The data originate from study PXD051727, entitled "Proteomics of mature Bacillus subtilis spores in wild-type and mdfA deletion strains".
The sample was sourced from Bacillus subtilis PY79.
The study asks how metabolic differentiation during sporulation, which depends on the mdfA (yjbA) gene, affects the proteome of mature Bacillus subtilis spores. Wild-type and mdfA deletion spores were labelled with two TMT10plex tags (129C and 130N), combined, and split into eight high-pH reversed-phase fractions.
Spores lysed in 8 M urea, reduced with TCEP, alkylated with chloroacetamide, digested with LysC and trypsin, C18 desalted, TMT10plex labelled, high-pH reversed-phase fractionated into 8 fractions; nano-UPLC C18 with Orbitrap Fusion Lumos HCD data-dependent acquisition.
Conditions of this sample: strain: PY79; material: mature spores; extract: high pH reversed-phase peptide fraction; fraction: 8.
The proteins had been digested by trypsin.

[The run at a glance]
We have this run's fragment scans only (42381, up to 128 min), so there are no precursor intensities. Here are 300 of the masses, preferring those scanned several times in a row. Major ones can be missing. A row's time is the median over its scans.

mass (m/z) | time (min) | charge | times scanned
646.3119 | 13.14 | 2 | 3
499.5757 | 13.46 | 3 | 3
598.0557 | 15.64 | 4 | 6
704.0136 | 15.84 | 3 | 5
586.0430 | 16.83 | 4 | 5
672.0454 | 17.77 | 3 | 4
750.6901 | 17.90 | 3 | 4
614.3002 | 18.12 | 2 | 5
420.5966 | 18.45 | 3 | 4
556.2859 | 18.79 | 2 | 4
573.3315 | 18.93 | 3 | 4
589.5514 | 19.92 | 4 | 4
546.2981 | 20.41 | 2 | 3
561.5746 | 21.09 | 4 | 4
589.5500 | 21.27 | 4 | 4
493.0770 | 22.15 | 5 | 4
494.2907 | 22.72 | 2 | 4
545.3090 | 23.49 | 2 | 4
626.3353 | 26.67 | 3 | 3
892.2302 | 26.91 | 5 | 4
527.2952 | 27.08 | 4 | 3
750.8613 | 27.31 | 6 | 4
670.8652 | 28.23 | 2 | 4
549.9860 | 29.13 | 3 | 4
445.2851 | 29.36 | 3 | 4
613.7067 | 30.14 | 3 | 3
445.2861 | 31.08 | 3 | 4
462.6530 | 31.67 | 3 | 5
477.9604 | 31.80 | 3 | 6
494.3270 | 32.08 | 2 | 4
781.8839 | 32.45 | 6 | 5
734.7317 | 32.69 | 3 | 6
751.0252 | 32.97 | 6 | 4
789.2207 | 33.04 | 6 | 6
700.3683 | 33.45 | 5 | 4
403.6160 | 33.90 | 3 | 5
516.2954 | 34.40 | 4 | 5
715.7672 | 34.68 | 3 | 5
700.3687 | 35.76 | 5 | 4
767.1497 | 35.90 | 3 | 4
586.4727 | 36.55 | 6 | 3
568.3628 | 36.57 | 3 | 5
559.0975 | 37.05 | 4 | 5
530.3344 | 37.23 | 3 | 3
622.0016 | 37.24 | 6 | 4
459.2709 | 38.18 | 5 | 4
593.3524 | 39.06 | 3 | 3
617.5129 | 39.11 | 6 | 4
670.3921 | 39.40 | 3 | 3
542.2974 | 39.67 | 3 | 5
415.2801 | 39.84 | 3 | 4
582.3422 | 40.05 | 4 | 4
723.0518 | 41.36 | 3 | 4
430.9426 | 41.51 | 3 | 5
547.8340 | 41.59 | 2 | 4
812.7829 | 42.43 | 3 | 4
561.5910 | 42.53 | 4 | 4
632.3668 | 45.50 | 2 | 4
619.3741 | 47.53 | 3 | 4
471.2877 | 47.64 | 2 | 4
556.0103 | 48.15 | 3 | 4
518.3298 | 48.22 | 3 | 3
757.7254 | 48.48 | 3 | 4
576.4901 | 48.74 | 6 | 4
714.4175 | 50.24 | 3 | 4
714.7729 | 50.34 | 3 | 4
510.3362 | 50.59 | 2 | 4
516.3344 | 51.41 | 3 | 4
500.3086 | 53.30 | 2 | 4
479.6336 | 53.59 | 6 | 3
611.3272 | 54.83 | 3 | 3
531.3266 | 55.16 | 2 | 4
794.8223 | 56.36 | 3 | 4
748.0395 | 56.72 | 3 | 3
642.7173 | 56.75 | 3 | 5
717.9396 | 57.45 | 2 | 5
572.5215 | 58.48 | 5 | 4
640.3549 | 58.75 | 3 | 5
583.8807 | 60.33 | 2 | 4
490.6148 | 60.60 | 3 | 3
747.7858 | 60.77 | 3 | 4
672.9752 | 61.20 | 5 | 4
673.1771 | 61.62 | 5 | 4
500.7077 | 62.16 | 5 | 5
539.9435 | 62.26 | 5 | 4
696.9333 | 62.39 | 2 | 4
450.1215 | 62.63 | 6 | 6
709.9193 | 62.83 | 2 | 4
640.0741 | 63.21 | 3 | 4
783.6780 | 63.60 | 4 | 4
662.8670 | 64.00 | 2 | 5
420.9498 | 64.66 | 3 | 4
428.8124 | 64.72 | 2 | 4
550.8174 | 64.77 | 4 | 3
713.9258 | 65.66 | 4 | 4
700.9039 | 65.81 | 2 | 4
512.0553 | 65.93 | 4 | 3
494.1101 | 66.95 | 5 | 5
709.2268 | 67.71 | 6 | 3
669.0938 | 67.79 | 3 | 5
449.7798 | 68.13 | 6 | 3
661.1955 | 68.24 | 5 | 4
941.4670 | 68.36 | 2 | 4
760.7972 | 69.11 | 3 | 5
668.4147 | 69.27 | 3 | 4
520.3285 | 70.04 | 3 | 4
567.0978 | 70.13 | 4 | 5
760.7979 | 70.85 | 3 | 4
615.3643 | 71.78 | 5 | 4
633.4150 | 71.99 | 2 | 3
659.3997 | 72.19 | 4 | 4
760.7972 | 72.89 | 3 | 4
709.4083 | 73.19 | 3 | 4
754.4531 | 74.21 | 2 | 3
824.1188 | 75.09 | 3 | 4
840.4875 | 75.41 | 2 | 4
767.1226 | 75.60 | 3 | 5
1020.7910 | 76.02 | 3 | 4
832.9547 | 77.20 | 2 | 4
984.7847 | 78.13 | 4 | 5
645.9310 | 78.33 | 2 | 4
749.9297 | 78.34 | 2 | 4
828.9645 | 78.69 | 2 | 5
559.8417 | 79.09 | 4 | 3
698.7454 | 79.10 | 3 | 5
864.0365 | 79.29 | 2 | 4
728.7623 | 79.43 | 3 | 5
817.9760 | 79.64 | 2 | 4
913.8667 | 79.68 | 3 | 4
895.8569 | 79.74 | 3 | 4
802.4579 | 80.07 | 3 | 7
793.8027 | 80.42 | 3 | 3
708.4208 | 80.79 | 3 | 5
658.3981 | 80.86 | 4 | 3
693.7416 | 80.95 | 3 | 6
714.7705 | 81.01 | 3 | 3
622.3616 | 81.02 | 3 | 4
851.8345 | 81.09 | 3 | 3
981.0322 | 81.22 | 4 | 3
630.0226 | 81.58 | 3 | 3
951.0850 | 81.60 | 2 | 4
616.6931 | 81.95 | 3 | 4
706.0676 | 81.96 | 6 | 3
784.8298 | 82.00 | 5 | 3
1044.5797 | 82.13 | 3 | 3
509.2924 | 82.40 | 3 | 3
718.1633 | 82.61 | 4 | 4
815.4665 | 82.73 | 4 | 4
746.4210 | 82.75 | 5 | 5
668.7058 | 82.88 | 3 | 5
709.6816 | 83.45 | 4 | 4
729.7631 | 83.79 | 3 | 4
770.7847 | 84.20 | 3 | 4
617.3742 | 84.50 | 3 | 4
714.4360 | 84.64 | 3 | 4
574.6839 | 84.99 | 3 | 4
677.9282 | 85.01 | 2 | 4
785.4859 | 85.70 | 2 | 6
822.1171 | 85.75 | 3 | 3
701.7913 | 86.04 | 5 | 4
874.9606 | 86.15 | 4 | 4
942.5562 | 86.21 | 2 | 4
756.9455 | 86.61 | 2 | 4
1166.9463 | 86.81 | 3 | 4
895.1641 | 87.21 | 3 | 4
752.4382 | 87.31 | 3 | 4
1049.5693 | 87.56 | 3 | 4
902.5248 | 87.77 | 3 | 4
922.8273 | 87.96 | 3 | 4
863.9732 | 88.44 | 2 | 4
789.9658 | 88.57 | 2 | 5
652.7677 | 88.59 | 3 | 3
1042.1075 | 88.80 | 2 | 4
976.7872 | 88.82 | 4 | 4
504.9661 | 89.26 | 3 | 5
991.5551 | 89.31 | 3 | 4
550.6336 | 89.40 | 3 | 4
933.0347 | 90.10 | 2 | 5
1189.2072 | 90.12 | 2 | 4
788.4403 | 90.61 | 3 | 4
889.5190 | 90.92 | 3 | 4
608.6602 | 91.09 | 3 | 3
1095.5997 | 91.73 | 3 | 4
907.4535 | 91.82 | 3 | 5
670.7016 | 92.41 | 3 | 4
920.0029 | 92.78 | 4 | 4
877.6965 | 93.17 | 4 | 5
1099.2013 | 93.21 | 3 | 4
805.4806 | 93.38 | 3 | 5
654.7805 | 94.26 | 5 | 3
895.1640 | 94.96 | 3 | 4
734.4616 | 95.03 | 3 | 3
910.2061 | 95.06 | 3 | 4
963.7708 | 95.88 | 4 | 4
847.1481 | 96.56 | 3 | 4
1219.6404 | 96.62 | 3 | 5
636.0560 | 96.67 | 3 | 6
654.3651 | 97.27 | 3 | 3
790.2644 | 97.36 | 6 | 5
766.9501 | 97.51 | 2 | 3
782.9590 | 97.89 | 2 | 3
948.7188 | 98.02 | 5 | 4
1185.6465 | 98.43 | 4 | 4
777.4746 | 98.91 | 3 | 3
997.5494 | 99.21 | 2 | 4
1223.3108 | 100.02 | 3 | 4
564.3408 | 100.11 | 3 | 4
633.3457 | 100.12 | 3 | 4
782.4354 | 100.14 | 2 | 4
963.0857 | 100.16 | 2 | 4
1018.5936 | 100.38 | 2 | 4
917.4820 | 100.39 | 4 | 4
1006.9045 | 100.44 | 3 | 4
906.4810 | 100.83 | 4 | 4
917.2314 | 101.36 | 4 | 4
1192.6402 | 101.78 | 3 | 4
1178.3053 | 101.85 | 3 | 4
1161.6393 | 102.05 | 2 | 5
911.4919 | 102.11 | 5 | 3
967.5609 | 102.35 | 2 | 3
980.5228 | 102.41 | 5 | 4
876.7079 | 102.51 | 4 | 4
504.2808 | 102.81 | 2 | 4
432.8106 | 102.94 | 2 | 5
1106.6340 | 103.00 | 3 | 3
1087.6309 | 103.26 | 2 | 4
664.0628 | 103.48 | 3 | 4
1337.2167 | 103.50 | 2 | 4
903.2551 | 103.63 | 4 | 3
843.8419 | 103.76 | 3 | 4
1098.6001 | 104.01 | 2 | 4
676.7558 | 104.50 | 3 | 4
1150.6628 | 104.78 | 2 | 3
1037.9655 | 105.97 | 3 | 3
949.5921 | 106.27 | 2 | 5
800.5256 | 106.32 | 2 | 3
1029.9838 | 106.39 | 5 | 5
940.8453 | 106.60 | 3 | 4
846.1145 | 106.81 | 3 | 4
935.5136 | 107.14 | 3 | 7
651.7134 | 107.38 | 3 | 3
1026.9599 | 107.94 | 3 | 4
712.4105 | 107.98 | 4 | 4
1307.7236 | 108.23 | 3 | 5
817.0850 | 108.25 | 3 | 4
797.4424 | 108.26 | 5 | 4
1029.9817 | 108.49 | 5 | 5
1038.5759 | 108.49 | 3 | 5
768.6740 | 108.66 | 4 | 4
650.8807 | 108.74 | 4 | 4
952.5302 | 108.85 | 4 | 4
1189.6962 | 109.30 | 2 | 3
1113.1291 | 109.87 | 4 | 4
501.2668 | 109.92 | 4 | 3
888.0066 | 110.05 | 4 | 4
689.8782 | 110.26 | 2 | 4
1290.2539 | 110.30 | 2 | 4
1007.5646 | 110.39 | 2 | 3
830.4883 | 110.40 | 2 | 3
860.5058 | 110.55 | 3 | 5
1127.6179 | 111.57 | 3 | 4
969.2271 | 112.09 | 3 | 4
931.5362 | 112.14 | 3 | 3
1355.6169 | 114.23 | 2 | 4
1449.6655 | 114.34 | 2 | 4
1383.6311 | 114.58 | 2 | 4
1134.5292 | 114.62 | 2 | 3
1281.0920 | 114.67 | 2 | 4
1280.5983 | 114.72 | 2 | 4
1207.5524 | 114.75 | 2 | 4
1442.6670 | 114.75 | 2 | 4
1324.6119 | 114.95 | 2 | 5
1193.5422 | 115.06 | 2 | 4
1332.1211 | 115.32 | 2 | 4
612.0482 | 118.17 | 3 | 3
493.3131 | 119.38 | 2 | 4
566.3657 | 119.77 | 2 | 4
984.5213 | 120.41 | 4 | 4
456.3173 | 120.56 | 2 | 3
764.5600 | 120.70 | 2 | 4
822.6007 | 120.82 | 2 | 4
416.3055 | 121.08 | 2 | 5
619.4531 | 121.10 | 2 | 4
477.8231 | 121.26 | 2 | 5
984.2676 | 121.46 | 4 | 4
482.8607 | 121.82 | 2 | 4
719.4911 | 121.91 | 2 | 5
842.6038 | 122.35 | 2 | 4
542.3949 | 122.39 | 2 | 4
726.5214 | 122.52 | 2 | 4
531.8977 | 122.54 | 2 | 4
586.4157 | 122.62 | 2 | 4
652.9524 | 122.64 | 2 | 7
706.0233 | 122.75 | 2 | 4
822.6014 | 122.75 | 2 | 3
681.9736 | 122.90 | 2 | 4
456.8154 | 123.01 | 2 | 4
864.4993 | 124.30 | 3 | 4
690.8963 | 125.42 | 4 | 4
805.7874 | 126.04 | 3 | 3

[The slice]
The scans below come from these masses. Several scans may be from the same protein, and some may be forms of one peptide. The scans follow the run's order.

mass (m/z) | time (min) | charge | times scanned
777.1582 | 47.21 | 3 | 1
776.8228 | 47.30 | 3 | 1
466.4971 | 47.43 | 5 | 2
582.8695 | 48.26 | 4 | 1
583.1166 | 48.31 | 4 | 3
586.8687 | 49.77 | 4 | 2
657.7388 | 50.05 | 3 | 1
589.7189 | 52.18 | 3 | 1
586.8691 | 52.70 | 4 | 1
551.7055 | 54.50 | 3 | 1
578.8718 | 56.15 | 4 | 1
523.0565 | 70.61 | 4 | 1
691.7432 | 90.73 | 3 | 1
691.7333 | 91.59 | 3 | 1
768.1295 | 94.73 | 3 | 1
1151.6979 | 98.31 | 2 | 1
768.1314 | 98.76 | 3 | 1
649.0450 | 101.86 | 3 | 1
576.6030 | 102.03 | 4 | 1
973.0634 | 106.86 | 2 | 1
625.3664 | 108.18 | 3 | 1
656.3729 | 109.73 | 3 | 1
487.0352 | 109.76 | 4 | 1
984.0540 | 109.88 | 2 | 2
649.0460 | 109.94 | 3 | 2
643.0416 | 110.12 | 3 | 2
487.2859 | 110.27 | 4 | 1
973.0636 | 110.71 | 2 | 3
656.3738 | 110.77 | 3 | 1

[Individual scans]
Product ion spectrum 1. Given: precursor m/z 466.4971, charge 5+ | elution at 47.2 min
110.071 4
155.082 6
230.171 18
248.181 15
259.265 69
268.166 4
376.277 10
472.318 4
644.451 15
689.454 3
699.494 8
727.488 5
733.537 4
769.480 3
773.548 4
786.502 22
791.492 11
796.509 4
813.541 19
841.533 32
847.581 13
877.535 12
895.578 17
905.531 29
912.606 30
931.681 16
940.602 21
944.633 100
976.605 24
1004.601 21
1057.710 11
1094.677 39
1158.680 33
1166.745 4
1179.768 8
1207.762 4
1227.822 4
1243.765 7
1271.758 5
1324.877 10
Peptide candidates: {"[+229.1629]-K[+229.1629]GM[+15.9949]NVPGILPNK[+229.1629]K[+229.1629]": "99%"}
Marked peaks: 944.63 y_4, 1094.68 b_7-CH4SO, 1158.68 b_7, 841.53 b_4-CH4SO, 905.53 b_4, 976.61 a_5, 1004.60 b_5, 940.60 b_5-CH4SO, 230.17 whole tag, 644.45 b_2, 847.58 y_3, 877.54 a_4, 791.49 b_3, 1057.71 y_5, 1324.88 y_8, 376.28 y_1, 1243.77 a_8, 155.08 int. PG, 727.49 b_3-CH4SO, 1271.76 b_8, 268.17 int. PGI, 733.54 y_2, 1207.76 b_8-CH4SO, 1227.82 y_7

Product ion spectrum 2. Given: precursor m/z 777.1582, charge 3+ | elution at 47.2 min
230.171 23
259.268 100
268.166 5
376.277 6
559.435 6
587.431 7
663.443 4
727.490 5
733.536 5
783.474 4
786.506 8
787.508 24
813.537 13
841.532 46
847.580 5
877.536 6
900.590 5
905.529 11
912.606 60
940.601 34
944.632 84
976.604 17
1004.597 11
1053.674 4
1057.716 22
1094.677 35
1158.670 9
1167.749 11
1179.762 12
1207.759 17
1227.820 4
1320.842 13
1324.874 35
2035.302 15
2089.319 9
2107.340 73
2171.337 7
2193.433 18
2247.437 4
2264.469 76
Peptide candidates: {"[+229.1629]-K[+229.1629]GM[+15.9949]NVPGILPNK[+229.1629]K[+229.1629] at M+1": "99%"}
Marked peaks: 944.63 y_4, 841.53 b_4-CH4SO, 1324.87 y_8, 1094.68 b_7-CH4SO, 940.60 b_5-CH4SO, 230.17 whole tag, 1057.72 y_5, 1207.76 b_8-CH4SO, 976.60 a_5, 1320.84 b_9-CH4SO, 905.53 b_4, 1004.60 b_5, 1158.67 b_7, 587.43 b_1, 376.28 y_1, 877.54 a_4, 559.44 a_1, 847.58 y_3, 727.49 b_3-CH4SO, 268.17 int. PGI, 733.54 y_2, 1227.82 y_7

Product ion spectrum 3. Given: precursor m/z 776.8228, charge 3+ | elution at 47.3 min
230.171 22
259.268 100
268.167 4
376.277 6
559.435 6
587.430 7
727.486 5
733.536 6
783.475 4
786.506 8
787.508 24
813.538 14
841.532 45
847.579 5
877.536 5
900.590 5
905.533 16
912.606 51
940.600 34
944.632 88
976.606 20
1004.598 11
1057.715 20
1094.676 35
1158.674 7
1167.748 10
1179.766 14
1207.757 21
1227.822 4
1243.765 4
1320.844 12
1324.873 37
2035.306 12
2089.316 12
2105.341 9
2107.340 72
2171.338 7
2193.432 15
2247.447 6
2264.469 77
Same neutral mass as scan 1, in a different charge state and at about the same time. Shared peaks include that scan's b_7, y_1, y_2, y_3, y_4, y_5, y_7 and y_8.
Peptide candidates: {"[+229.1629]-K[+229.1629]GM[+15.9949]NVPGILPNK[+229.1629]K[+229.1629]": "99%"}
Marked peaks: 944.63 y_4, 841.53 b_4-CH4SO, 1324.87 y_8, 1094.68 b_7-CH4SO, 940.60 b_5-CH4SO, 230.17 whole tag, 1207.76 b_8-CH4SO, 1057.72 y_5, 976.61 a_5, 905.53 b_4, 1320.84 b_9-CH4SO, 1004.60 b_5, 1158.67 b_7, 587.43 b_1, 376.28 y_1, 733.54 y_2, 559.44 a_1, 847.58 y_3, 727.49 b_3-CH4SO, 877.54 a_4, 268.17 int. PGI, 1227.82 y_7

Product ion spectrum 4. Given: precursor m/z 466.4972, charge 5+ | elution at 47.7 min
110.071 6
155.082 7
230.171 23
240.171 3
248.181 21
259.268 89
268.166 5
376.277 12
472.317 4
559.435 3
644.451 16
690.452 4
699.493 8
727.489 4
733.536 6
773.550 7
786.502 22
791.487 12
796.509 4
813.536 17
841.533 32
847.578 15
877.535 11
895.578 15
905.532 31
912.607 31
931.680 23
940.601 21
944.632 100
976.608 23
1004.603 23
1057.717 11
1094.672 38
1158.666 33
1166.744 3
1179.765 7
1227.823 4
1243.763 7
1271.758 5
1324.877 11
Same precursor as scan 1. Shared peaks include scan 1's b_8, y_1, y_2, y_3, y_4, y_5, y_7 and y_8.
Peptide candidates: {"[+229.1629]-K[+229.1629]GM[+15.9949]NVPGILPNK[+229.1629]K[+229.1629]": "99%"}
Marked peaks: 944.63 y_4, 1094.67 b_7-CH4SO, 1158.67 b_7, 841.53 b_4-CH4SO, 905.53 b_4, 230.17 whole tag, 976.61 a_5, 1004.60 b_5, 940.60 b_5-CH4SO, 644.45 b_2, 847.58 y_3, 791.49 b_3, 376.28 y_1, 1057.72 y_5, 877.54 a_4, 1324.88 y_8, 1243.76 a_8, 733.54 y_2, 1271.76 b_8, 268.17 int. PGI, 727.49 b_3-CH4SO, 1227.82 y_7, 559.44 a_1

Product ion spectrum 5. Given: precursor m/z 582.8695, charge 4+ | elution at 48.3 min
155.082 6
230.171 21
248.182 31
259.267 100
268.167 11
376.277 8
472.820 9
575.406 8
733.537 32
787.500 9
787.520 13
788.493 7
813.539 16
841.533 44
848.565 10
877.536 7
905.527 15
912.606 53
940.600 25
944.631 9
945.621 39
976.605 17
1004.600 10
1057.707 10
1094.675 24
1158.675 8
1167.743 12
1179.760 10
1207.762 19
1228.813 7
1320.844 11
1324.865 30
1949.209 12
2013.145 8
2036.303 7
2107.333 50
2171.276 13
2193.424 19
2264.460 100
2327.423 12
The same neutral mass as scan 1, in a different charge state. Shared peaks include that scan's b_4, b_5, b_7, y_1, y_2, y_4, y_5 and y_8.
Peptide candidates: {"[+229.1629]-K[+229.1629]GM[+15.9949]NVPGILPNK[+229.1629]K[+229.1629]": "99%"}
Marked peaks: 841.53 b_4-CH4SO, 733.54 y_2, 1324.87 y_8, 940.60 b_5-CH4SO, 1094.68 b_7-CH4SO, 230.17 whole tag, 1207.76 b_8-CH4SO, 976.61 a_5, 905.53 b_4, 1320.84 b_9-CH4SO, 1004.60 b_5, 1057.71 y_5, 944.63 y_4, 472.82 y_4²⁺, 376.28 y_1, 1158.68 b_7, 877.54 a_4

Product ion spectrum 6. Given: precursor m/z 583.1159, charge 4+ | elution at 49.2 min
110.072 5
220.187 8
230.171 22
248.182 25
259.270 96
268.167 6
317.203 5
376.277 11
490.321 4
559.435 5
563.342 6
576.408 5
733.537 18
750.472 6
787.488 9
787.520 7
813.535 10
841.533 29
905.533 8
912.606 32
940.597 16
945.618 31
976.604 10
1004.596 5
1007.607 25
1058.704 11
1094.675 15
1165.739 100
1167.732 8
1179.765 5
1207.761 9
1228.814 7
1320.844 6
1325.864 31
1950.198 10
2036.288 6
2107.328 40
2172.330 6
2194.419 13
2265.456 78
Relative to scan 4, this peptide measures about 0.98 Da heavier. The peaks in common include scan 4's b_4, b_5, y_1 and y_2. Shifted by that mass: scan 4's y_4 to 945.62, y_5 to 1058.70, y_7 to 1228.81, y_8 to 1325.86.
Peptide candidates: {"[+229.1629]-K[+229.1629]GM[+15.9949]NVPGILPN[+0.9840]K[+229.1629]K[+229.1629]": "98%"}
Marked peaks: 1325.86 y_8, 945.62 y_4, 841.53 b_4-CH4SO, 230.17 whole tag, 733.54 y_2, 940.60 b_5-CH4SO, 1094.68 b_7-CH4SO, 1058.70 y_5, 376.28 y_1, 976.60 a_5, 1207.76 b_8-CH4SO, 905.53 b_4, 1228.81 y_7, 1320.84 b_9-CH4SO, 559.44 a_1, 1004.60 b_5

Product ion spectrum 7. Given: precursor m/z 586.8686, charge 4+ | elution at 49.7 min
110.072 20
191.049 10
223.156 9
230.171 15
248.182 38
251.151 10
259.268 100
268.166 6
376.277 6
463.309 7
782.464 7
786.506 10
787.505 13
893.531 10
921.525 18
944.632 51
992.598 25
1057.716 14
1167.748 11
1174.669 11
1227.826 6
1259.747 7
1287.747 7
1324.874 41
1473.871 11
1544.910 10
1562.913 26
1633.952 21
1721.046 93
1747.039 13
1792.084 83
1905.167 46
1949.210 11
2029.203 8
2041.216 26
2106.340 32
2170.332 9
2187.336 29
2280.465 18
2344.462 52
Relative to scan 4, this peptide measures about 16.00 Da heavier. Shared peaks include scan 4's y_1, y_4, y_5, y_7 and y_8. Shifted by that mass: that scan's b_4 to 921.53, b_7 to 1174.67, b_8 to 1287.75.
Peptide candidates: {"[+229.1629]-K[+229.1629]GM[+31.9898]NVPGILPNK[+229.1629]K[+229.1629]": "85%"}
Marked peaks: 2344.46 precursor, 944.63 y_4, 1324.87 y_8, 921.53 b_4, 230.17 whole tag, 1057.72 y_5, 1174.67 b_7, 893.53 a_4, 1287.75 b_8, 1227.83 y_7, 376.28 y_1

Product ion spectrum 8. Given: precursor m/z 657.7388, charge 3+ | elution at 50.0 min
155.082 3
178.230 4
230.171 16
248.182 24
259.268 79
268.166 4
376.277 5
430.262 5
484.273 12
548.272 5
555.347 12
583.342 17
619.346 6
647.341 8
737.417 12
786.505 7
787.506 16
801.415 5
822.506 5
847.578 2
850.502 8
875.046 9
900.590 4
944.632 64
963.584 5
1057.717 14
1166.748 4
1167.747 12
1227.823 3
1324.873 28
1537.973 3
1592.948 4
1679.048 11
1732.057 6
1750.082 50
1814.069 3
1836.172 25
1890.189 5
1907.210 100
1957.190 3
Against scan 3, this peptide measures about 357.25 Da lighter. Recurring here: that scan's y_1, y_3, y_4, y_5, y_7 and y_8. Shifted by that mass: scan 3's b_4 to 548.27 (b_3 here), b_5 to 647.34 (b_4 here), b_7 to 801.42 (b_6 here).
Peptide candidates: {"[+229.1629]-GM[+15.9949]NVPGILPNK[+229.1629]K[+229.1629]": "99%"}
Marked peaks: 944.63 y_4, 1324.87 y_8, 583.34 b_4-CH4SO, 230.17 whole tag, 1057.72 y_5, 737.42 b_6-CH4SO, 484.27 b_3-CH4SO, 850.50 b_7-CH4SO, 647.34 b_4, 619.35 a_4, 801.42 b_6, 376.28 y_1, 548.27 b_3, 963.58 b_8-CH4SO, 268.17 int. PGI, 1227.82 y_7, 847.58 y_3

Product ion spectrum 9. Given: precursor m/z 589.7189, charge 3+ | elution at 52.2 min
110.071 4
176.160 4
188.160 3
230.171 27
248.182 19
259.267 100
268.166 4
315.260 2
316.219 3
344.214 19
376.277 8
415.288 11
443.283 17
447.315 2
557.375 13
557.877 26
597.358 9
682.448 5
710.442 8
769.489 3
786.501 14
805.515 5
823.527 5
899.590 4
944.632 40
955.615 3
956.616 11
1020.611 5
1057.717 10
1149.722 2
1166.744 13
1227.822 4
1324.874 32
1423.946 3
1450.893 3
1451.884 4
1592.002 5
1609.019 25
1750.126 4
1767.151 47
Compared with scan 8, this peptide measures about 204.06 Da lighter. The peaks in common include that scan's y_1, y_4, y_5, y_7 and y_8. Shifted by that mass: that scan's b_3 to 344.21 (b_1 here), b_4 to 443.28 (b_2 here), b_6 to 597.36 (b_4 here).
Peptide candidates: {"[+229.1629]-NVPGILPNK[+229.1629]K[+229.1629]": "99%"}
Marked peaks: 1767.15 precursor, 944.63 y_4, 1324.87 y_8, 230.17 whole tag, 344.21 b_1, 443.28 b_2, 415.29 a_2, 1057.72 y_5, 597.36 b_4, 376.28 y_1, 710.44 b_5, 805.52 b_6-H2O, 682.45 a_5, 823.53 b_6, 268.17 int. PGI, 1227.82 y_7, 316.22 a_1, 1423.95 y_9

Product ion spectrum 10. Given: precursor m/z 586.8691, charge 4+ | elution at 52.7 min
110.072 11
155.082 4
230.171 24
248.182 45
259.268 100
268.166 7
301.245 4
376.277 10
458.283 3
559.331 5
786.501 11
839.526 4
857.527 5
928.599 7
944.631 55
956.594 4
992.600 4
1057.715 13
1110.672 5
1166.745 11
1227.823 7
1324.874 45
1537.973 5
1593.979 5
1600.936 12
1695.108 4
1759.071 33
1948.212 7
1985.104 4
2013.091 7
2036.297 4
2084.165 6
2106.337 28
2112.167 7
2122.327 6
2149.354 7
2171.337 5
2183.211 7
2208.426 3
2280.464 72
The same precursor as scan 7, but 3 min later. Shared peaks include scan 7's y_1, y_4, y_5, y_7 and y_8.
Peptide candidates: {"[+229.1629]-K[+229.1629]GM[+31.9898]NVPGILPNK[+229.1629]K[+229.1629]": "90%"}
Marked peaks: 944.63 y_4, 1324.87 y_8, 230.17 whole tag, 1057.72 y_5, 376.28 y_1, 1227.82 y_7, 268.17 int. PGI, 1537.97 y_10, 559.33 b_6²⁺

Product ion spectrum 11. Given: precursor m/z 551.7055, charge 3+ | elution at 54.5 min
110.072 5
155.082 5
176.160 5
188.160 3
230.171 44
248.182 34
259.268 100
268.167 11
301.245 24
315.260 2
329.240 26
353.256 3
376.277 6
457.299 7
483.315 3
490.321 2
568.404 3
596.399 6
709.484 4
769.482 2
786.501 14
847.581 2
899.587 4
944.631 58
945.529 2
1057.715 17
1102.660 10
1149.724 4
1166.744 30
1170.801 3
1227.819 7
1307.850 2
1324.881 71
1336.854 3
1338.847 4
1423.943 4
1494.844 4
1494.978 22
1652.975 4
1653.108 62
Relative to scan 9, the neutral mass is about 114.04 Da lighter. Recurring here: scan 9's y_1, y_4, y_5, y_7 and y_8. Shifted by that mass: scan 9's b_2 to 329.24 (b_1 here), b_4 to 483.32 (b_3 here), b_5 to 596.40 (b_4 here), b_6 to 709.48 (b_5 here).
Peptide candidates: {"[+229.1629]-VPGILPNK[+229.1629]K[+229.1629]": "99%"}
Marked peaks: 1324.88 y_8, 1653.11 precursor, 944.63 y_4, 230.17 whole tag, 329.24 b_1, 301.25 a_1, 1057.72 y_5, 268.17 int. PGI, 1227.82 y_7, 376.28 y_1, 596.40 b_4, 709.48 b_5, 483.32 b_3, 568.40 a_4, 1170.80 y_6, 1307.85 y_8-NH3, 847.58 y_3

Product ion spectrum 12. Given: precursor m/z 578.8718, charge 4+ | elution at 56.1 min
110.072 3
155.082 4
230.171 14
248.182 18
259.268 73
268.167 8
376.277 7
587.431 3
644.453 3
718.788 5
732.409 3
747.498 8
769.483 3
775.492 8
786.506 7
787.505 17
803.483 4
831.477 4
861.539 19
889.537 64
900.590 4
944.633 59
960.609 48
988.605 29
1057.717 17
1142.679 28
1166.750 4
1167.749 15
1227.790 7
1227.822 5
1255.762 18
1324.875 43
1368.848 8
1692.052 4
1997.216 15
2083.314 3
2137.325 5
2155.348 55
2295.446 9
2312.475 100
Against scan 3, this peptide measures about 15.99 Da lighter. Shared peaks include scan 3's b_1, y_1, y_4, y_5, y_7 and y_8. Shifted by that mass: that scan's b_4 to 889.54, b_5 to 988.61, b_7 to 1142.68.
Peptide candidates: {"[+229.1629]-K[+229.1629]GMNVPGILPNK[+229.1629]K[+229.1629]": "99%"}
Marked peaks: 2312.48 precursor, 889.54 b_4, 944.63 y_4, 960.61 a_5, 1324.88 y_8, 988.61 b_5, 1142.68 b_7, 861.54 a_4, 1255.76 b_8, 1057.72 y_5, 230.17 whole tag, 775.49 b_3, 268.17 int. PGI, 747.50 a_3, 1368.85 b_9, 376.28 y_1, 1227.82 y_7, 155.08 int. PG, 587.43 b_1, 644.45 b_2

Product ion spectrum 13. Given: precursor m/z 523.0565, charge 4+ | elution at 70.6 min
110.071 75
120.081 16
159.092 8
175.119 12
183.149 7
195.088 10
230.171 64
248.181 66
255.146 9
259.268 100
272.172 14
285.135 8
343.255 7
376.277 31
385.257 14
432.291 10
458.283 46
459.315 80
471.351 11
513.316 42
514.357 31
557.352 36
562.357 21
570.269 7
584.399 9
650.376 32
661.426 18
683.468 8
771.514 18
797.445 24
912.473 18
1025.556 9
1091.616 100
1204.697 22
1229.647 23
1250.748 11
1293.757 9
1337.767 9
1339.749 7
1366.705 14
Peptide candidates: {"[+229.1629]-IDVIQGNQM[+15.9949]ALVWK[+229.1629]": "90%"}
Marked peaks: 230.17 whole tag, 458.28 b_2, 557.35 b_3, 376.28 y_1, 562.36 y_2, 661.43 y_3, 159.09 imm. W, 343.26 b_1

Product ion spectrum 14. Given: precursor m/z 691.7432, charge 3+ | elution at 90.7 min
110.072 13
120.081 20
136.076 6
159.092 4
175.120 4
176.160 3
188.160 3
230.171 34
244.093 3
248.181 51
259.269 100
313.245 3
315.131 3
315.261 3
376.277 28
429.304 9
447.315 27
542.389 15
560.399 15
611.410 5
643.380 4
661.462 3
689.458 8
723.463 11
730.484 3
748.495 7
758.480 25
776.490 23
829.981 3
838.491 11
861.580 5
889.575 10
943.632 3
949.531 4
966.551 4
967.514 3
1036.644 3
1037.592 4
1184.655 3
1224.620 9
Peptide candidates: {"K[+229.1629]ALFSIFAQDYLAK[+229.1629]": "90%", "[+229.1629]-KALFSIFAQDYLAK[+229.1629]": "5%"}
Marked peaks, assuming the first: 230.17 whole tag, 376.28 y_1, 447.32 y_2, 758.48 b_5-H2O, 776.49 b_5, 120.08 imm. F, 560.40 y_3, 542.39 b_3, 838.49 y_5, 723.46 y_4, 889.58 b_6, 429.30 b_2, 689.46 b_4, 748.50 a_5, 136.08 imm. Y, 861.58 a_6, 966.55 y_6, 1037.59 y_7, 949.53 y_6-NH3, 661.46 a_4, 244.09 int. QD, 315.13 int. AQD, 1036.64 b_7, 1184.66 y_8

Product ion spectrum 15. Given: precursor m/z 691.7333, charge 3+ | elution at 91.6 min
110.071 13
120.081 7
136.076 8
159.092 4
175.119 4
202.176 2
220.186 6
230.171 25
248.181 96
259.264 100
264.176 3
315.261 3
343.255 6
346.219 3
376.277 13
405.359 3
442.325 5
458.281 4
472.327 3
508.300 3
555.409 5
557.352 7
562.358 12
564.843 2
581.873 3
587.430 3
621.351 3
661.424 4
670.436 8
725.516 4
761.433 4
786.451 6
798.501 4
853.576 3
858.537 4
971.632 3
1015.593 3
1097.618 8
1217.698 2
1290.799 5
Against scan 13, this peptide measures about 16.02 Da lighter. The peaks in common include that scan's b_1, b_2, b_3, y_1, y_2 and y_3.
Peptide candidates: {"[+229.1629]-IDVIQGNQMALVWK[+229.1629]": "99%"}
Marked peaks: 230.17 whole tag, 376.28 y_1, 562.36 y_2, 670.44 b_4, 1097.62 b_8, 557.35 b_3, 343.26 b_1, 798.50 b_5, 458.28 b_2, 159.09 imm. W, 661.42 y_3, 315.26 a_1

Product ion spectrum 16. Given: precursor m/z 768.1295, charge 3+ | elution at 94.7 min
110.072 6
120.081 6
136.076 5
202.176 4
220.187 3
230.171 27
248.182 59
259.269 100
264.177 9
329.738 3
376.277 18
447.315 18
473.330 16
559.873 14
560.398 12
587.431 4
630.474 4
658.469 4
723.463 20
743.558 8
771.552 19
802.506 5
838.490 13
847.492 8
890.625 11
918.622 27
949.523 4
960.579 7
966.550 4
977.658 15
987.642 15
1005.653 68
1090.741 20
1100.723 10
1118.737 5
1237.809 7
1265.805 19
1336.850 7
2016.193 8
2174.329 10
Relative to scan 14, the neutral mass is about 229.16 Da heavier. The peaks in common include that scan's y_1, y_2, y_3, y_4, y_5 and y_6. Shifted by that mass: scan 14's b_2 to 658.47, b_3 to 771.55, b_4 to 918.62, b_5 to 1005.65, b_6 to 1118.74.
Peptide candidates: {"[+229.1629]-K[+229.1629]ALFSIFAQDYLAK[+229.1629]": "99%"}
Marked peaks: 1005.65 b_5, 918.62 b_4, 230.17 whole tag, 1090.74 a_6, 723.46 y_4, 1265.81 b_7, 771.55 b_3, 447.32 y_2, 376.28 y_1, 987.64 b_5-H2O, 977.66 a_5, 559.87 b_6²⁺, 838.49 y_5, 560.40 y_3, 890.63 a_4, 1100.72 b_6-H2O, 743.56 a_3, 1336.85 b_8, 1237.81 a_7, 120.08 imm. F, 1118.74 b_6, 136.08 imm. Y, 630.47 a_2, 949.52 y_6-NH3, 658.47 b_2, 587.43 b_1, 966.55 y_6, 329.74 b_2²⁺

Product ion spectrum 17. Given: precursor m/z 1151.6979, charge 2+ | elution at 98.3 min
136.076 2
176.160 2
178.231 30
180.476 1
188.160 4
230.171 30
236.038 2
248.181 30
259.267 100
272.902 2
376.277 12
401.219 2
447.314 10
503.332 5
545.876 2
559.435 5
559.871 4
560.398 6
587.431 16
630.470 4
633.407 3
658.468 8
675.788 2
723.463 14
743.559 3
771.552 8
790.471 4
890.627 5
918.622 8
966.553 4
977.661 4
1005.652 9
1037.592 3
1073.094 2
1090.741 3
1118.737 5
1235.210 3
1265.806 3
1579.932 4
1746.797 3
Same neutral mass as scan 16, in a different charge state, but 4 min later. The peaks in common include that scan's b_5, b_6, b_7, y_1, y_2, y_3, y_4 and y_6.
Peptide candidates: {"[+229.1629]-K[+229.1629]ALFSIFAQDYLAK[+229.1629]": "99%"}
Marked peaks: 230.17 whole tag, 587.43 b_1, 723.46 y_4, 376.28 y_1, 447.31 y_2, 1005.65 b_5, 658.47 b_2, 771.55 b_3, 918.62 b_4, 560.40 y_3, 1118.74 b_6, 559.44 a_1, 890.63 a_4, 966.55 y_6, 1579.93 b_10, 790.47 b_10²⁺, 977.66 a_5, 630.47 a_2, 1265.81 b_7, 1037.59 y_7, 1090.74 a_6, 743.56 a_3, 633.41 b_7²⁺, 136.08 imm. Y

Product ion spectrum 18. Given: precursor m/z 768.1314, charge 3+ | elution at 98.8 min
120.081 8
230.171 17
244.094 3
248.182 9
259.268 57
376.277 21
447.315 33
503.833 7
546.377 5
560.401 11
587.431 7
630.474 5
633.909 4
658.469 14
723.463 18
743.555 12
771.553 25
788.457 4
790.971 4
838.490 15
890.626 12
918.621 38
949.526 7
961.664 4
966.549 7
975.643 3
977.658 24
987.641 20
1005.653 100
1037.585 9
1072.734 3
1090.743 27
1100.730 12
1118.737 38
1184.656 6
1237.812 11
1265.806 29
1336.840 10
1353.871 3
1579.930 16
Same precursor as scan 16, but 4 min later. The peaks in common include that scan's b_7, b_8, y_1, y_2, y_3, y_4, y_5 and y_6.
Peptide candidates: {"[+229.1629]-K[+229.1629]ALFSIFAQDYLAK[+229.1629]": "99%"}
Marked peaks: 1005.65 b_5, 918.62 b_4, 1118.74 b_6, 447.32 y_2, 1265.81 b_7, 1090.74 a_6, 771.55 b_3, 977.66 a_5, 376.28 y_1, 987.64 b_5-H2O, 723.46 y_4, 230.17 whole tag, 1579.93 b_10, 838.49 y_5, 658.47 b_2, 1100.73 b_6-H2O, 890.63 a_4, 743.56 a_3, 1237.81 a_7, 560.40 y_3, 1336.84 b_8, 1037.59 y_7, 120.08 imm. F, 949.53 y_6-NH3, 966.55 y_6, 587.43 b_1, 1184.66 y_8, 630.47 a_2, 244.09 int. QD

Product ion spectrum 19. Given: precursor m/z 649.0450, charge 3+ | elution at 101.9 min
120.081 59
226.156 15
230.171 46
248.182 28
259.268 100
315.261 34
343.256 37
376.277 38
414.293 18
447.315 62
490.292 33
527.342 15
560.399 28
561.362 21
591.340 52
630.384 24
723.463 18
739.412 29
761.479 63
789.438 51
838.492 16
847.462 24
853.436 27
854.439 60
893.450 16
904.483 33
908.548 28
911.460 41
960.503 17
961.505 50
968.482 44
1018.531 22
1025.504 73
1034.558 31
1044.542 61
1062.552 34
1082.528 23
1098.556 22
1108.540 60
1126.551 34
Relative to scan 14, the neutral mass is about 128.09 Da lighter. Shared peaks include that scan's y_1, y_2, y_3, y_4 and y_5. Moved by the same mass: that scan's b_3 to 414.29 (b_2 here), b_4 to 561.36 (b_3 here), b_6 to 761.48 (b_5 here), b_7 to 908.55 (b_6 here).
Peptide candidates: {"[+229.1629]-ALFSIFAQDYLAK[+229.1629]": "98%"}
Marked peaks: 761.48 b_5, 447.32 y_2, 120.08 imm. F, 230.17 whole tag, 376.28 y_1, 908.55 b_6, 560.40 y_3, 630.38 b_4-H2O, 561.36 b_3, 723.46 y_4, 414.29 b_2, 838.49 y_5

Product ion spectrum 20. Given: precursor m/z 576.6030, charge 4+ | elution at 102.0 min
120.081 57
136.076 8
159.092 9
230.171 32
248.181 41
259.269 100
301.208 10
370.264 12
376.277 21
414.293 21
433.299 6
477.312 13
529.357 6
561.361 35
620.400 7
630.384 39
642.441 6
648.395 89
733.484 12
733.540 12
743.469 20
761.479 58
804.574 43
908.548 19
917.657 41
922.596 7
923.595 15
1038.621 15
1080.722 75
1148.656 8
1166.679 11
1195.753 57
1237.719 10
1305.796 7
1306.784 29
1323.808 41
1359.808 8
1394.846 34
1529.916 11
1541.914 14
Peptide candidates: {"[+229.1629]-ALFSIFAQDYLAK[+229.1629]K[+229.1629] at M+1": "99%"}
Marked peaks: 648.40 b_4, 1080.72 y_5, 761.48 b_5, 120.08 imm. F, 1195.75 y_6, 804.57 y_3, 917.66 y_4, 1323.81 y_7, 630.38 b_4-H2O, 561.36 b_3, 1394.85 y_8, 230.17 whole tag, 1306.78 y_7-NH3, 414.29 b_2, 376.28 y_1, 743.47 b_5-H2O, 908.55 b_6, 1541.91 y_9, 733.54 y_2, 733.48 a_5, 301.21 b_1, 136.08 imm. Y, 1305.80 y_7-H2O, 620.40 a_4

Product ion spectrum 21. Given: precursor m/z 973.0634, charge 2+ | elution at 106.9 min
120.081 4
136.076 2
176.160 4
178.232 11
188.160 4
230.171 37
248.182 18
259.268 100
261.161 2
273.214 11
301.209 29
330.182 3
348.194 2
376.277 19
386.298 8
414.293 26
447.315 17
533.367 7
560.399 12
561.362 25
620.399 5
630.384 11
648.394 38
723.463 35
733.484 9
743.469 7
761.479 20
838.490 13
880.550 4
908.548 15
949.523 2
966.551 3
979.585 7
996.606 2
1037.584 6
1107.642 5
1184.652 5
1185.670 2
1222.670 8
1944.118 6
The same neutral mass as scan 19, in a different charge state, but 5 min later. Recurring here: scan 19's b_3, b_5, b_6, y_1, y_2, y_3, y_4 and y_5.
Peptide candidates: {"[+229.1629]-ALFSIFAQDYLAK[+229.1629]": "99%"}
Marked peaks: 648.39 b_4, 230.17 whole tag, 723.46 y_4, 301.21 b_1, 414.29 b_2, 561.36 b_3, 761.48 b_5, 376.28 y_1, 447.32 y_2, 908.55 b_6, 838.49 y_5, 560.40 y_3, 630.38 b_4-H2O, 273.21 a_1, 733.48 a_5, 1222.67 b_9, 386.30 a_2, 743.47 b_5-H2O, 979.59 b_7, 533.37 a_3, 1037.58 y_7, 1184.65 y_8, 620.40 a_4, 1107.64 b_8, 880.55 a_6, 120.08 imm. F, 966.55 y_6, 330.18 int. LFS-H2O, 348.19 int. LFS, 949.52 y_6-NH3, 136.08 imm. Y, 261.16 int. LF

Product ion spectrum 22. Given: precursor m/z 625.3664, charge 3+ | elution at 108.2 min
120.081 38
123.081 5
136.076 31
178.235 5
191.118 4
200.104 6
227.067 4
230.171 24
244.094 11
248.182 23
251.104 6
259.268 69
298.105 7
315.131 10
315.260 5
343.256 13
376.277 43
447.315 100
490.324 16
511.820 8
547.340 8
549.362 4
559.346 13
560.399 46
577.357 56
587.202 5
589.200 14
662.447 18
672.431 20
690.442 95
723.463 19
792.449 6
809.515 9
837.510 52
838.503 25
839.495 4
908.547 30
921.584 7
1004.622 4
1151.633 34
Compared with scan 21, the neutral mass is about 71.03 Da lighter. Recurring here: that scan's y_1, y_2, y_3 and y_4. Shifted by that mass: scan 21's b_2 to 343.26 (b_1 here), b_3 to 490.32 (b_2 here), b_4 to 577.36 (b_3 here), b_5 to 690.44 (b_4 here), b_6 to 837.51 (b_5 here).
Peptide candidates: {"[+229.1629]-LFSIFAQDYLAK[+229.1629]": "99%"}
Marked peaks: 447.32 y_2, 690.44 b_4, 577.36 b_3, 837.51 b_5, 560.40 y_3, 376.28 y_1, 120.08 imm. F, 1151.63 b_8, 136.08 imm. Y, 908.55 b_6, 230.17 whole tag, 672.43 b_4-H2O, 723.46 y_4, 662.45 a_4, 490.32 b_2, 343.26 b_1, 559.35 b_3-H2O, 244.09 int. QD, 315.13 int. AQD, 809.52 a_5, 200.10 int. AQ, 315.26 a_1, 549.36 a_3

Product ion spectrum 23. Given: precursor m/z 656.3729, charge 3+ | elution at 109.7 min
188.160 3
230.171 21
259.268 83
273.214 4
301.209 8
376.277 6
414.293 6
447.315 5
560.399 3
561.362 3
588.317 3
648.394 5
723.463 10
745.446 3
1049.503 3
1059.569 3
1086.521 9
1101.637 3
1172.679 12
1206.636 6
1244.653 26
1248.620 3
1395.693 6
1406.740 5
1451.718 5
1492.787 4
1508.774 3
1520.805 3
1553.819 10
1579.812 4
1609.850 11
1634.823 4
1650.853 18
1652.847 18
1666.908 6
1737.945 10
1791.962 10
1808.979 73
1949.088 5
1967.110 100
Relative to scan 19, this peptide measures about 21.98 Da heavier. Recurring here: that scan's b_2, b_3, y_1, y_2, y_3 and y_4.
Peptide candidates: {"[+229.1629]-ALFSIFAQDYLAK[+229.1629] plus a sodium ion in place of a proton (+21.982 Da), site not determined": "90%"}
Marked peaks: 1967.11 precursor, 1244.65 b_9, 230.17 whole tag, 1553.82 y_11, 723.46 y_4, 301.21 b_1, 1666.91 y_12, 414.29 b_2, 1206.64 y_8, 376.28 y_1, 447.32 y_2, 648.39 b_4, 273.21 a_1, 561.36 b_3, 1059.57 y_7, 1520.81 b_11, 560.40 y_3

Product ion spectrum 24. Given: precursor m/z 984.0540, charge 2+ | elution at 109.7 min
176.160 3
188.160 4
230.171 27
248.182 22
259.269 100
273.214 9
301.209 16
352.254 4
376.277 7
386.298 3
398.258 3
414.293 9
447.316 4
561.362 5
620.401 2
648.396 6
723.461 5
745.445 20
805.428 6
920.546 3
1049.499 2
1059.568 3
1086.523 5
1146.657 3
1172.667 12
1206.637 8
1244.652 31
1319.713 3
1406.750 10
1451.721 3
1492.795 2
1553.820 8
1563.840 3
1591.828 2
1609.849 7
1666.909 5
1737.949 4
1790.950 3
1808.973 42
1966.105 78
The same neutral mass as scan 23, in a different charge state and at about the same time. The peaks in common include that scan's b_9, y_1, y_2, y_4, y_7, y_8, y_11 and y_12.
Peptide candidates: {"[+229.1629]-ALFSIFAQDYLAK[+229.1629] plus a sodium ion in place of a proton (+21.982 Da), site not determined": "90%"}
Marked peaks: 1244.65 b_9, 230.17 whole tag, 301.21 b_1, 1406.75 y_10, 414.29 b_2, 273.21 a_1, 1553.82 y_11, 1206.64 y_8, 376.28 y_1, 648.40 b_4, 723.46 y_4, 561.36 b_3, 1666.91 y_12, 447.32 y_2, 386.30 a_2, 1059.57 y_7, 1319.71 y_9, 1563.84 a_12, 1591.83 b_12, 620.40 a_4

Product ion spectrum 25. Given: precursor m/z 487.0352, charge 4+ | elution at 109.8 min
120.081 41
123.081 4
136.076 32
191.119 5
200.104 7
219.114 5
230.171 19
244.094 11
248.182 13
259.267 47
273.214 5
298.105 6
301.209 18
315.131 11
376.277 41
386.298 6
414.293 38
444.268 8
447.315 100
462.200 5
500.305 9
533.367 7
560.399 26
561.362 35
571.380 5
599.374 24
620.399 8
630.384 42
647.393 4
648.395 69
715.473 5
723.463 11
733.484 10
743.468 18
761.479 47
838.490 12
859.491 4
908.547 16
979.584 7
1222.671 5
Same neutral mass as scan 21, at another charge, but 3 min later. The peaks in common include that scan's b_6, b_7, b_9, y_1, y_2, y_3, y_4 and y_5.
Peptide candidates: {"[+229.1629]-ALFSIFAQDYLAK[+229.1629]": "99%"}
Marked peaks: 447.32 y_2, 648.40 b_4, 761.48 b_5, 630.38 b_4-H2O, 120.08 imm. F, 376.28 y_1, 414.29 b_2, 561.36 b_3, 136.08 imm. Y, 560.40 y_3, 230.17 whole tag, 743.47 b_5-H2O, 301.21 b_1, 908.55 b_6, 838.49 y_5, 244.09 int. QD, 315.13 int. AQD, 723.46 y_4, 733.48 a_5, 620.40 a_4, 979.58 b_7, 533.37 a_3, 200.10 int. AQ, 386.30 a_2, 462.20 int. FAQD, 219.11 int. FA, 191.12 int. FA-CO, 1222.67 b_9, 273.21 a_1

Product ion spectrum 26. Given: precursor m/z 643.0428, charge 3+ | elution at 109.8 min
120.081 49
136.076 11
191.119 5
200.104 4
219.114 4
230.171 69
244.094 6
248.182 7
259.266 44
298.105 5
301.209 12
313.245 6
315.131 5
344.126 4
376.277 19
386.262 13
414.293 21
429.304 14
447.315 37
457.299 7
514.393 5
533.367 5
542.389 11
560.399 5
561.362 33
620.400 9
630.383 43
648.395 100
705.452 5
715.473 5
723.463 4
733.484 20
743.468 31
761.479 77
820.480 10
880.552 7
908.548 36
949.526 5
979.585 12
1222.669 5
Against scan 25, this peptide measures about 18.01 Da lighter. Recurring here: that scan's b_4, b_5, b_6, b_7, y_1, y_2, y_3 and y_4. Shifted by that mass: that scan's y_5 to 820.48.
Peptide candidates: {"[+229.1629]-ALFSIFAQD[-18.0106]YLAK[+229.1629]": "65%"}
Marked peaks: 648.40 b_4, 761.48 b_5, 230.17 whole tag, 120.08 imm. F, 630.38 b_4-H2O, 447.32 y_2, 908.55 b_6, 561.36 b_3, 743.47 b_5-H2O, 414.29 b_2, 733.48 a_5, 376.28 y_1, 429.30 y_2-H2O, 301.21 b_1, 979.59 b_7, 542.39 y_3-H2O, 136.08 imm. Y, 820.48 y_5, 620.40 a_4, 880.55 a_6, 533.37 a_3, 191.12 int. FA-CO, 705.45 y_4-H2O, 560.40 y_3, 219.11 int. FA, 200.10 int. AQ, 723.46 y_4

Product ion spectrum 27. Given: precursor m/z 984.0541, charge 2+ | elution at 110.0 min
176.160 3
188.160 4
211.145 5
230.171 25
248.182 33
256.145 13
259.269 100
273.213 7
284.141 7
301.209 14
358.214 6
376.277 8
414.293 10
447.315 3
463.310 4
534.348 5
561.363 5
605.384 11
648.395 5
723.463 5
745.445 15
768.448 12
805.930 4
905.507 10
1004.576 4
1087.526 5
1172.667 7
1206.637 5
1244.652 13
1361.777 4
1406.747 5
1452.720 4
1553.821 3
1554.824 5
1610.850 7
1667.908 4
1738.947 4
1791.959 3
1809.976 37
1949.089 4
Same precursor as scan 24 and at about the same time. The peaks in common include that scan's b_4, b_9, y_1, y_2, y_4, y_8, y_10 and y_11.
Peptide candidates: {"[+229.1629]-ALFSIFAQDYLAK[+229.1629] and a sodium ion in place of a proton (+21.982 Da), position not fixed by the fragments": "90%"}
Marked peaks: 230.17 whole tag, 301.21 b_1, 1244.65 b_9, 414.29 b_2, 376.28 y_1, 273.21 a_1, 561.36 b_3, 648.40 b_4, 723.46 y_4, 1406.75 y_10, 1206.64 y_8, 1554.82 y_11 isotope, 1553.82 y_11, 447.32 y_2

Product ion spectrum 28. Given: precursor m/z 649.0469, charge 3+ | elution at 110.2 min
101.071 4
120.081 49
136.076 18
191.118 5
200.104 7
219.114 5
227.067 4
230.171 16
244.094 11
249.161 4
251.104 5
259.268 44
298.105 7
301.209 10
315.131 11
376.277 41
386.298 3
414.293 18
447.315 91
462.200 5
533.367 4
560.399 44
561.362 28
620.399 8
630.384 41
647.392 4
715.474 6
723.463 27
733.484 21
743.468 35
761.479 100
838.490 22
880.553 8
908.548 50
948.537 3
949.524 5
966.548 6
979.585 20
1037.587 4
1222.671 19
The same precursor as scan 19, but 8 min later. The peaks in common include that scan's b_3, b_5, b_6, y_1, y_2, y_3, y_4 and y_5.
Peptide candidates: {"[+229.1629]-ALFSIFAQDYLAK[+229.1629]": "99%"}
Marked peaks: 761.48 b_5, 447.32 y_2, 908.55 b_6, 120.08 imm. F, 560.40 y_3, 376.28 y_1, 630.38 b_4-H2O, 743.47 b_5-H2O, 561.36 b_3, 723.46 y_4, 838.49 y_5, 733.48 a_5, 979.59 b_7, 1222.67 b_9, 414.29 b_2, 136.08 imm. Y, 230.17 whole tag, 244.09 int. QD, 315.13 int. AQD, 301.21 b_1, 880.55 a_6, 200.10 int. AQ, 966.55 y_6, 949.52 y_6-NH3, 191.12 int. FA-CO, 219.11 int. FA, 462.20 int. FAQD, 533.37 a_3, 1037.59 y_7, 101.07 imm. Q, 948.54 y_6-H2O, 386.30 a_2

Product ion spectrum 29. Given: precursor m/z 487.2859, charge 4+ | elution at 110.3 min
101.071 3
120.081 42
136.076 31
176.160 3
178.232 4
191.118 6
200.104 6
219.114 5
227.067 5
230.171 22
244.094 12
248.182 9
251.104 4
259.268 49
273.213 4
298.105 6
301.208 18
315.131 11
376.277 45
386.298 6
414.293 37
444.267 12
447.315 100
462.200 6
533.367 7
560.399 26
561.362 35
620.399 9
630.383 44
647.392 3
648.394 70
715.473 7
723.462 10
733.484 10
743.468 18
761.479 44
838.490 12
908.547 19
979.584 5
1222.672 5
Peptide candidates: {"[+229.1629]-ALFSIFAQDYLAK[+229.1629] at M+1": "99%"}
Marked peaks: 447.32 y_2, 648.39 b_4, 376.28 y_1, 761.48 b_5, 630.38 b_4-H2O, 120.08 imm. F, 414.29 b_2, 561.36 b_3, 136.08 imm. Y, 560.40 y_3, 230.17 whole tag, 908.55 b_6, 301.21 b_1, 743.47 b_5-H2O, 244.09 int. QD, 838.49 y_5, 315.13 int. AQD, 723.46 y_4, 733.48 a_5, 620.40 a_4, 533.37 a_3, 462.20 int. FAQD, 386.30 a_2, 200.10 int. AQ, 191.12 int. FA-CO, 1222.67 b_9, 979.58 b_7, 219.11 int. FA, 273.21 a_1, 101.07 imm. Q

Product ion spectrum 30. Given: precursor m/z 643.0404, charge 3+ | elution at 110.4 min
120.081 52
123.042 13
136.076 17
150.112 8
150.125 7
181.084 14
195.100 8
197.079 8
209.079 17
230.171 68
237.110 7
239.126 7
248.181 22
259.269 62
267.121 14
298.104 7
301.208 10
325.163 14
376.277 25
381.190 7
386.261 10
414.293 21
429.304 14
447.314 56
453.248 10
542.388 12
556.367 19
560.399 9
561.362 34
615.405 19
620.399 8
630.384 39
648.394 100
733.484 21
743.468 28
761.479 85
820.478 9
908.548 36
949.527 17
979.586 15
Compared with scan 25, the neutral mass is about 18.01 Da lighter. Shared peaks include scan 25's b_3, b_4, b_5, b_6, b_7, y_1, y_2 and y_3. Shifted by that mass: that scan's y_5 to 820.48.
Peptide candidates: {"[+229.1629]-ALFSIFAQD[-18.0106]YLAK[+229.1629]": "85%"}
Marked peaks: 648.39 b_4, 761.48 b_5, 230.17 whole tag, 447.31 y_2, 120.08 imm. F, 630.38 b_4-H2O, 908.55 b_6, 561.36 b_3, 743.47 b_5-H2O, 376.28 y_1, 414.29 b_2, 733.48 a_5, 136.08 imm. Y, 979.59 b_7, 429.30 y_2-H2O, 542.39 y_3-H2O, 301.21 b_1, 560.40 y_3, 820.48 y_5, 620.40 a_4

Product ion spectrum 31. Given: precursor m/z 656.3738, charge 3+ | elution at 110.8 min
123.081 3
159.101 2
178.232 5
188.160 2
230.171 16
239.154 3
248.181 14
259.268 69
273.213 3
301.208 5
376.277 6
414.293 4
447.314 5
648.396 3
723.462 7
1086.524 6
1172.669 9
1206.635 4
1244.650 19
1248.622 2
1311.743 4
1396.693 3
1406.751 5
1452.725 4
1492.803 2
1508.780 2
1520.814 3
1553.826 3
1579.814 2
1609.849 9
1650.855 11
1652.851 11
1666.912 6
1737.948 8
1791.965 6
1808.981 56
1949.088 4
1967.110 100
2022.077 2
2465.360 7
The same precursor as scan 23. Recurring here: that scan's b_9, b_11, y_1, y_2, y_4, y_8, y_11 and y_12.
Peptide candidates: {"[+229.1629]-ALFSIFAQDYLAK[+229.1629] and a sodium ion in place of a proton (+21.982 Da), position not fixed by the fragments": "90%"}
Marked peaks: 1967.11 precursor, 1244.65 b_9, 230.17 whole tag, 723.46 y_4, 1666.91 y_12, 376.28 y_1, 1406.75 y_10, 301.21 b_1, 447.31 y_2, 1206.64 y_8, 414.29 b_2, 648.40 b_4, 1553.83 y_11, 1520.81 b_11, 273.21 a_1, 1492.80 a_11

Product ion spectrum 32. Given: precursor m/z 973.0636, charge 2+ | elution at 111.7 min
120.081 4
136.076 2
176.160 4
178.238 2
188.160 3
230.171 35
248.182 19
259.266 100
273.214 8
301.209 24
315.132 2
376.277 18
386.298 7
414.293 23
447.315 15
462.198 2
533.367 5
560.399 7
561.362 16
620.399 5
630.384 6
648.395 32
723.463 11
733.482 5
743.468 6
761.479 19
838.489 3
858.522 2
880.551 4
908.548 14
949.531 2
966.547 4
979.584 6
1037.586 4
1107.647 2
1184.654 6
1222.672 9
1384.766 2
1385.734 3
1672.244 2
The same precursor as scan 21, but 5 min later. Shared peaks include that scan's y_1, y_2, y_3, y_4, y_5, y_6, y_7 and y_8.
Peptide candidates: {"[+229.1629]-ALFSIFAQDYLAK[+229.1629]": "99%"}
Marked peaks: 230.17 whole tag, 648.40 b_4, 301.21 b_1, 414.29 b_2, 761.48 b_5, 376.28 y_1, 561.36 b_3, 447.32 y_2, 908.55 b_6, 723.46 y_4, 1222.67 b_9, 273.21 a_1, 386.30 a_2, 560.40 y_3, 630.38 b_4-H2O, 743.47 b_5-H2O, 979.58 b_7, 1184.65 y_8, 733.48 a_5, 620.40 a_4, 533.37 a_3, 1037.59 y_7, 880.55 a_6, 120.08 imm. F, 966.55 y_6, 1385.73 b_10, 838.49 y_5, 136.08 imm. Y, 315.13 int. AQD, 1384.77 y_10, 462.20 int. FAQD, 949.53 y_6-NH3, 1107.65 b_8

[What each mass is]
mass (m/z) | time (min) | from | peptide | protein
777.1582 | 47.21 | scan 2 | [+229.1629]-K[+229.1629]GM[+15.9949]NVPGILPNK[+229.1629]K[+229.1629] at M+1 | cotI
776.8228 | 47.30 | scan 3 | [+229.1629]-K[+229.1629]GM[+15.9949]NVPGILPNK[+229.1629]K[+229.1629] | cotI
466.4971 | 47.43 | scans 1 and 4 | [+229.1629]-K[+229.1629]GM[+15.9949]NVPGILPNK[+229.1629]K[+229.1629] | cotI
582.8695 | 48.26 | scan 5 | [+229.1629]-K[+229.1629]GM[+15.9949]NVPGILPNK[+229.1629]K[+229.1629] | cotI
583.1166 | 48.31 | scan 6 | [+229.1629]-K[+229.1629]GM[+15.9949]NVPGILPN[+0.9840]K[+229.1629]K[+229.1629] | cotI
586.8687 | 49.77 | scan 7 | [+229.1629]-K[+229.1629]GM[+31.9898]NVPGILPNK[+229.1629]K[+229.1629] | cotI
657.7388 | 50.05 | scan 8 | [+229.1629]-GM[+15.9949]NVPGILPNK[+229.1629]K[+229.1629] | cotI
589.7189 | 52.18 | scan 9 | [+229.1629]-NVPGILPNK[+229.1629]K[+229.1629] | cotI
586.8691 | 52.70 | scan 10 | [+229.1629]-K[+229.1629]GM[+31.9898]NVPGILPNK[+229.1629]K[+229.1629] | cotI
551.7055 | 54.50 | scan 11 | [+229.1629]-VPGILPNK[+229.1629]K[+229.1629] | cotI
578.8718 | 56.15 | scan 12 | [+229.1629]-K[+229.1629]GMNVPGILPNK[+229.1629]K[+229.1629] | cotI
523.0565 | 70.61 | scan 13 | [+229.1629]-IDVIQGNQM[+15.9949]ALVWK[+229.1629] | cotI
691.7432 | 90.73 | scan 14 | K[+229.1629]ALFSIFAQDYLAK[+229.1629] (site uncertain) | cotI
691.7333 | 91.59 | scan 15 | [+229.1629]-IDVIQGNQMALVWK[+229.1629] | cotI
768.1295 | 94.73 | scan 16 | [+229.1629]-K[+229.1629]ALFSIFAQDYLAK[+229.1629] | cotI
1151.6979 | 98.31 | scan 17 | [+229.1629]-K[+229.1629]ALFSIFAQDYLAK[+229.1629] | cotI
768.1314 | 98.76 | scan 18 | [+229.1629]-K[+229.1629]ALFSIFAQDYLAK[+229.1629] | cotI
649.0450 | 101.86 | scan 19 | [+229.1629]-ALFSIFAQDYLAK[+229.1629] | cotI
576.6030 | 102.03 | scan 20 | [+229.1629]-ALFSIFAQDYLAK[+229.1629]K[+229.1629] at M+1 | cotI
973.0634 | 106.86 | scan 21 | [+229.1629]-ALFSIFAQDYLAK[+229.1629] | cotI
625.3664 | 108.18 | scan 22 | [+229.1629]-LFSIFAQDYLAK[+229.1629] | cotI
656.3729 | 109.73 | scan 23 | [+229.1629]-ALFSIFAQDYLAK[+229.1629] with a sodium ion in place of a proton (+21.982 Da); the site is not settled | cotI
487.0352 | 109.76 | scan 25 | [+229.1629]-ALFSIFAQDYLAK[+229.1629] | cotI
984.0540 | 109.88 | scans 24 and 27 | [+229.1629]-ALFSIFAQDYLAK[+229.1629] with a sodium ion in place of a proton (+21.982 Da) (unlocalised) | cotI
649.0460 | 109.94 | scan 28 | [+229.1629]-ALFSIFAQDYLAK[+229.1629] | cotI
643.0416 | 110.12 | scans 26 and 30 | [+229.1629]-ALFSIFAQD[-18.0106]YLAK[+229.1629] | cotI
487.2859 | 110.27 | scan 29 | [+229.1629]-ALFSIFAQDYLAK[+229.1629] at M+1 | cotI
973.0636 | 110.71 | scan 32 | [+229.1629]-ALFSIFAQDYLAK[+229.1629] | cotI
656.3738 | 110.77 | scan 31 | [+229.1629]-ALFSIFAQDYLAK[+229.1629] plus a sodium ion in place of a proton (+21.982 Da), site not determined | cotI

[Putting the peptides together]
- Scans 1, 2, 3, 4, 5, 6, 7, 8, 9, 10, 11, 12, 13, 14, 15, 16, 17, 18, 19, 20, 21, 22, 23, 24, 25, 27, 28, 29, 30, 31 and 32: 9 peptides of Spore coat protein I (cotI, O34656). These scans cover residues 48-61 and 80-106 of its 357 residues. Scan 26 may belong here too.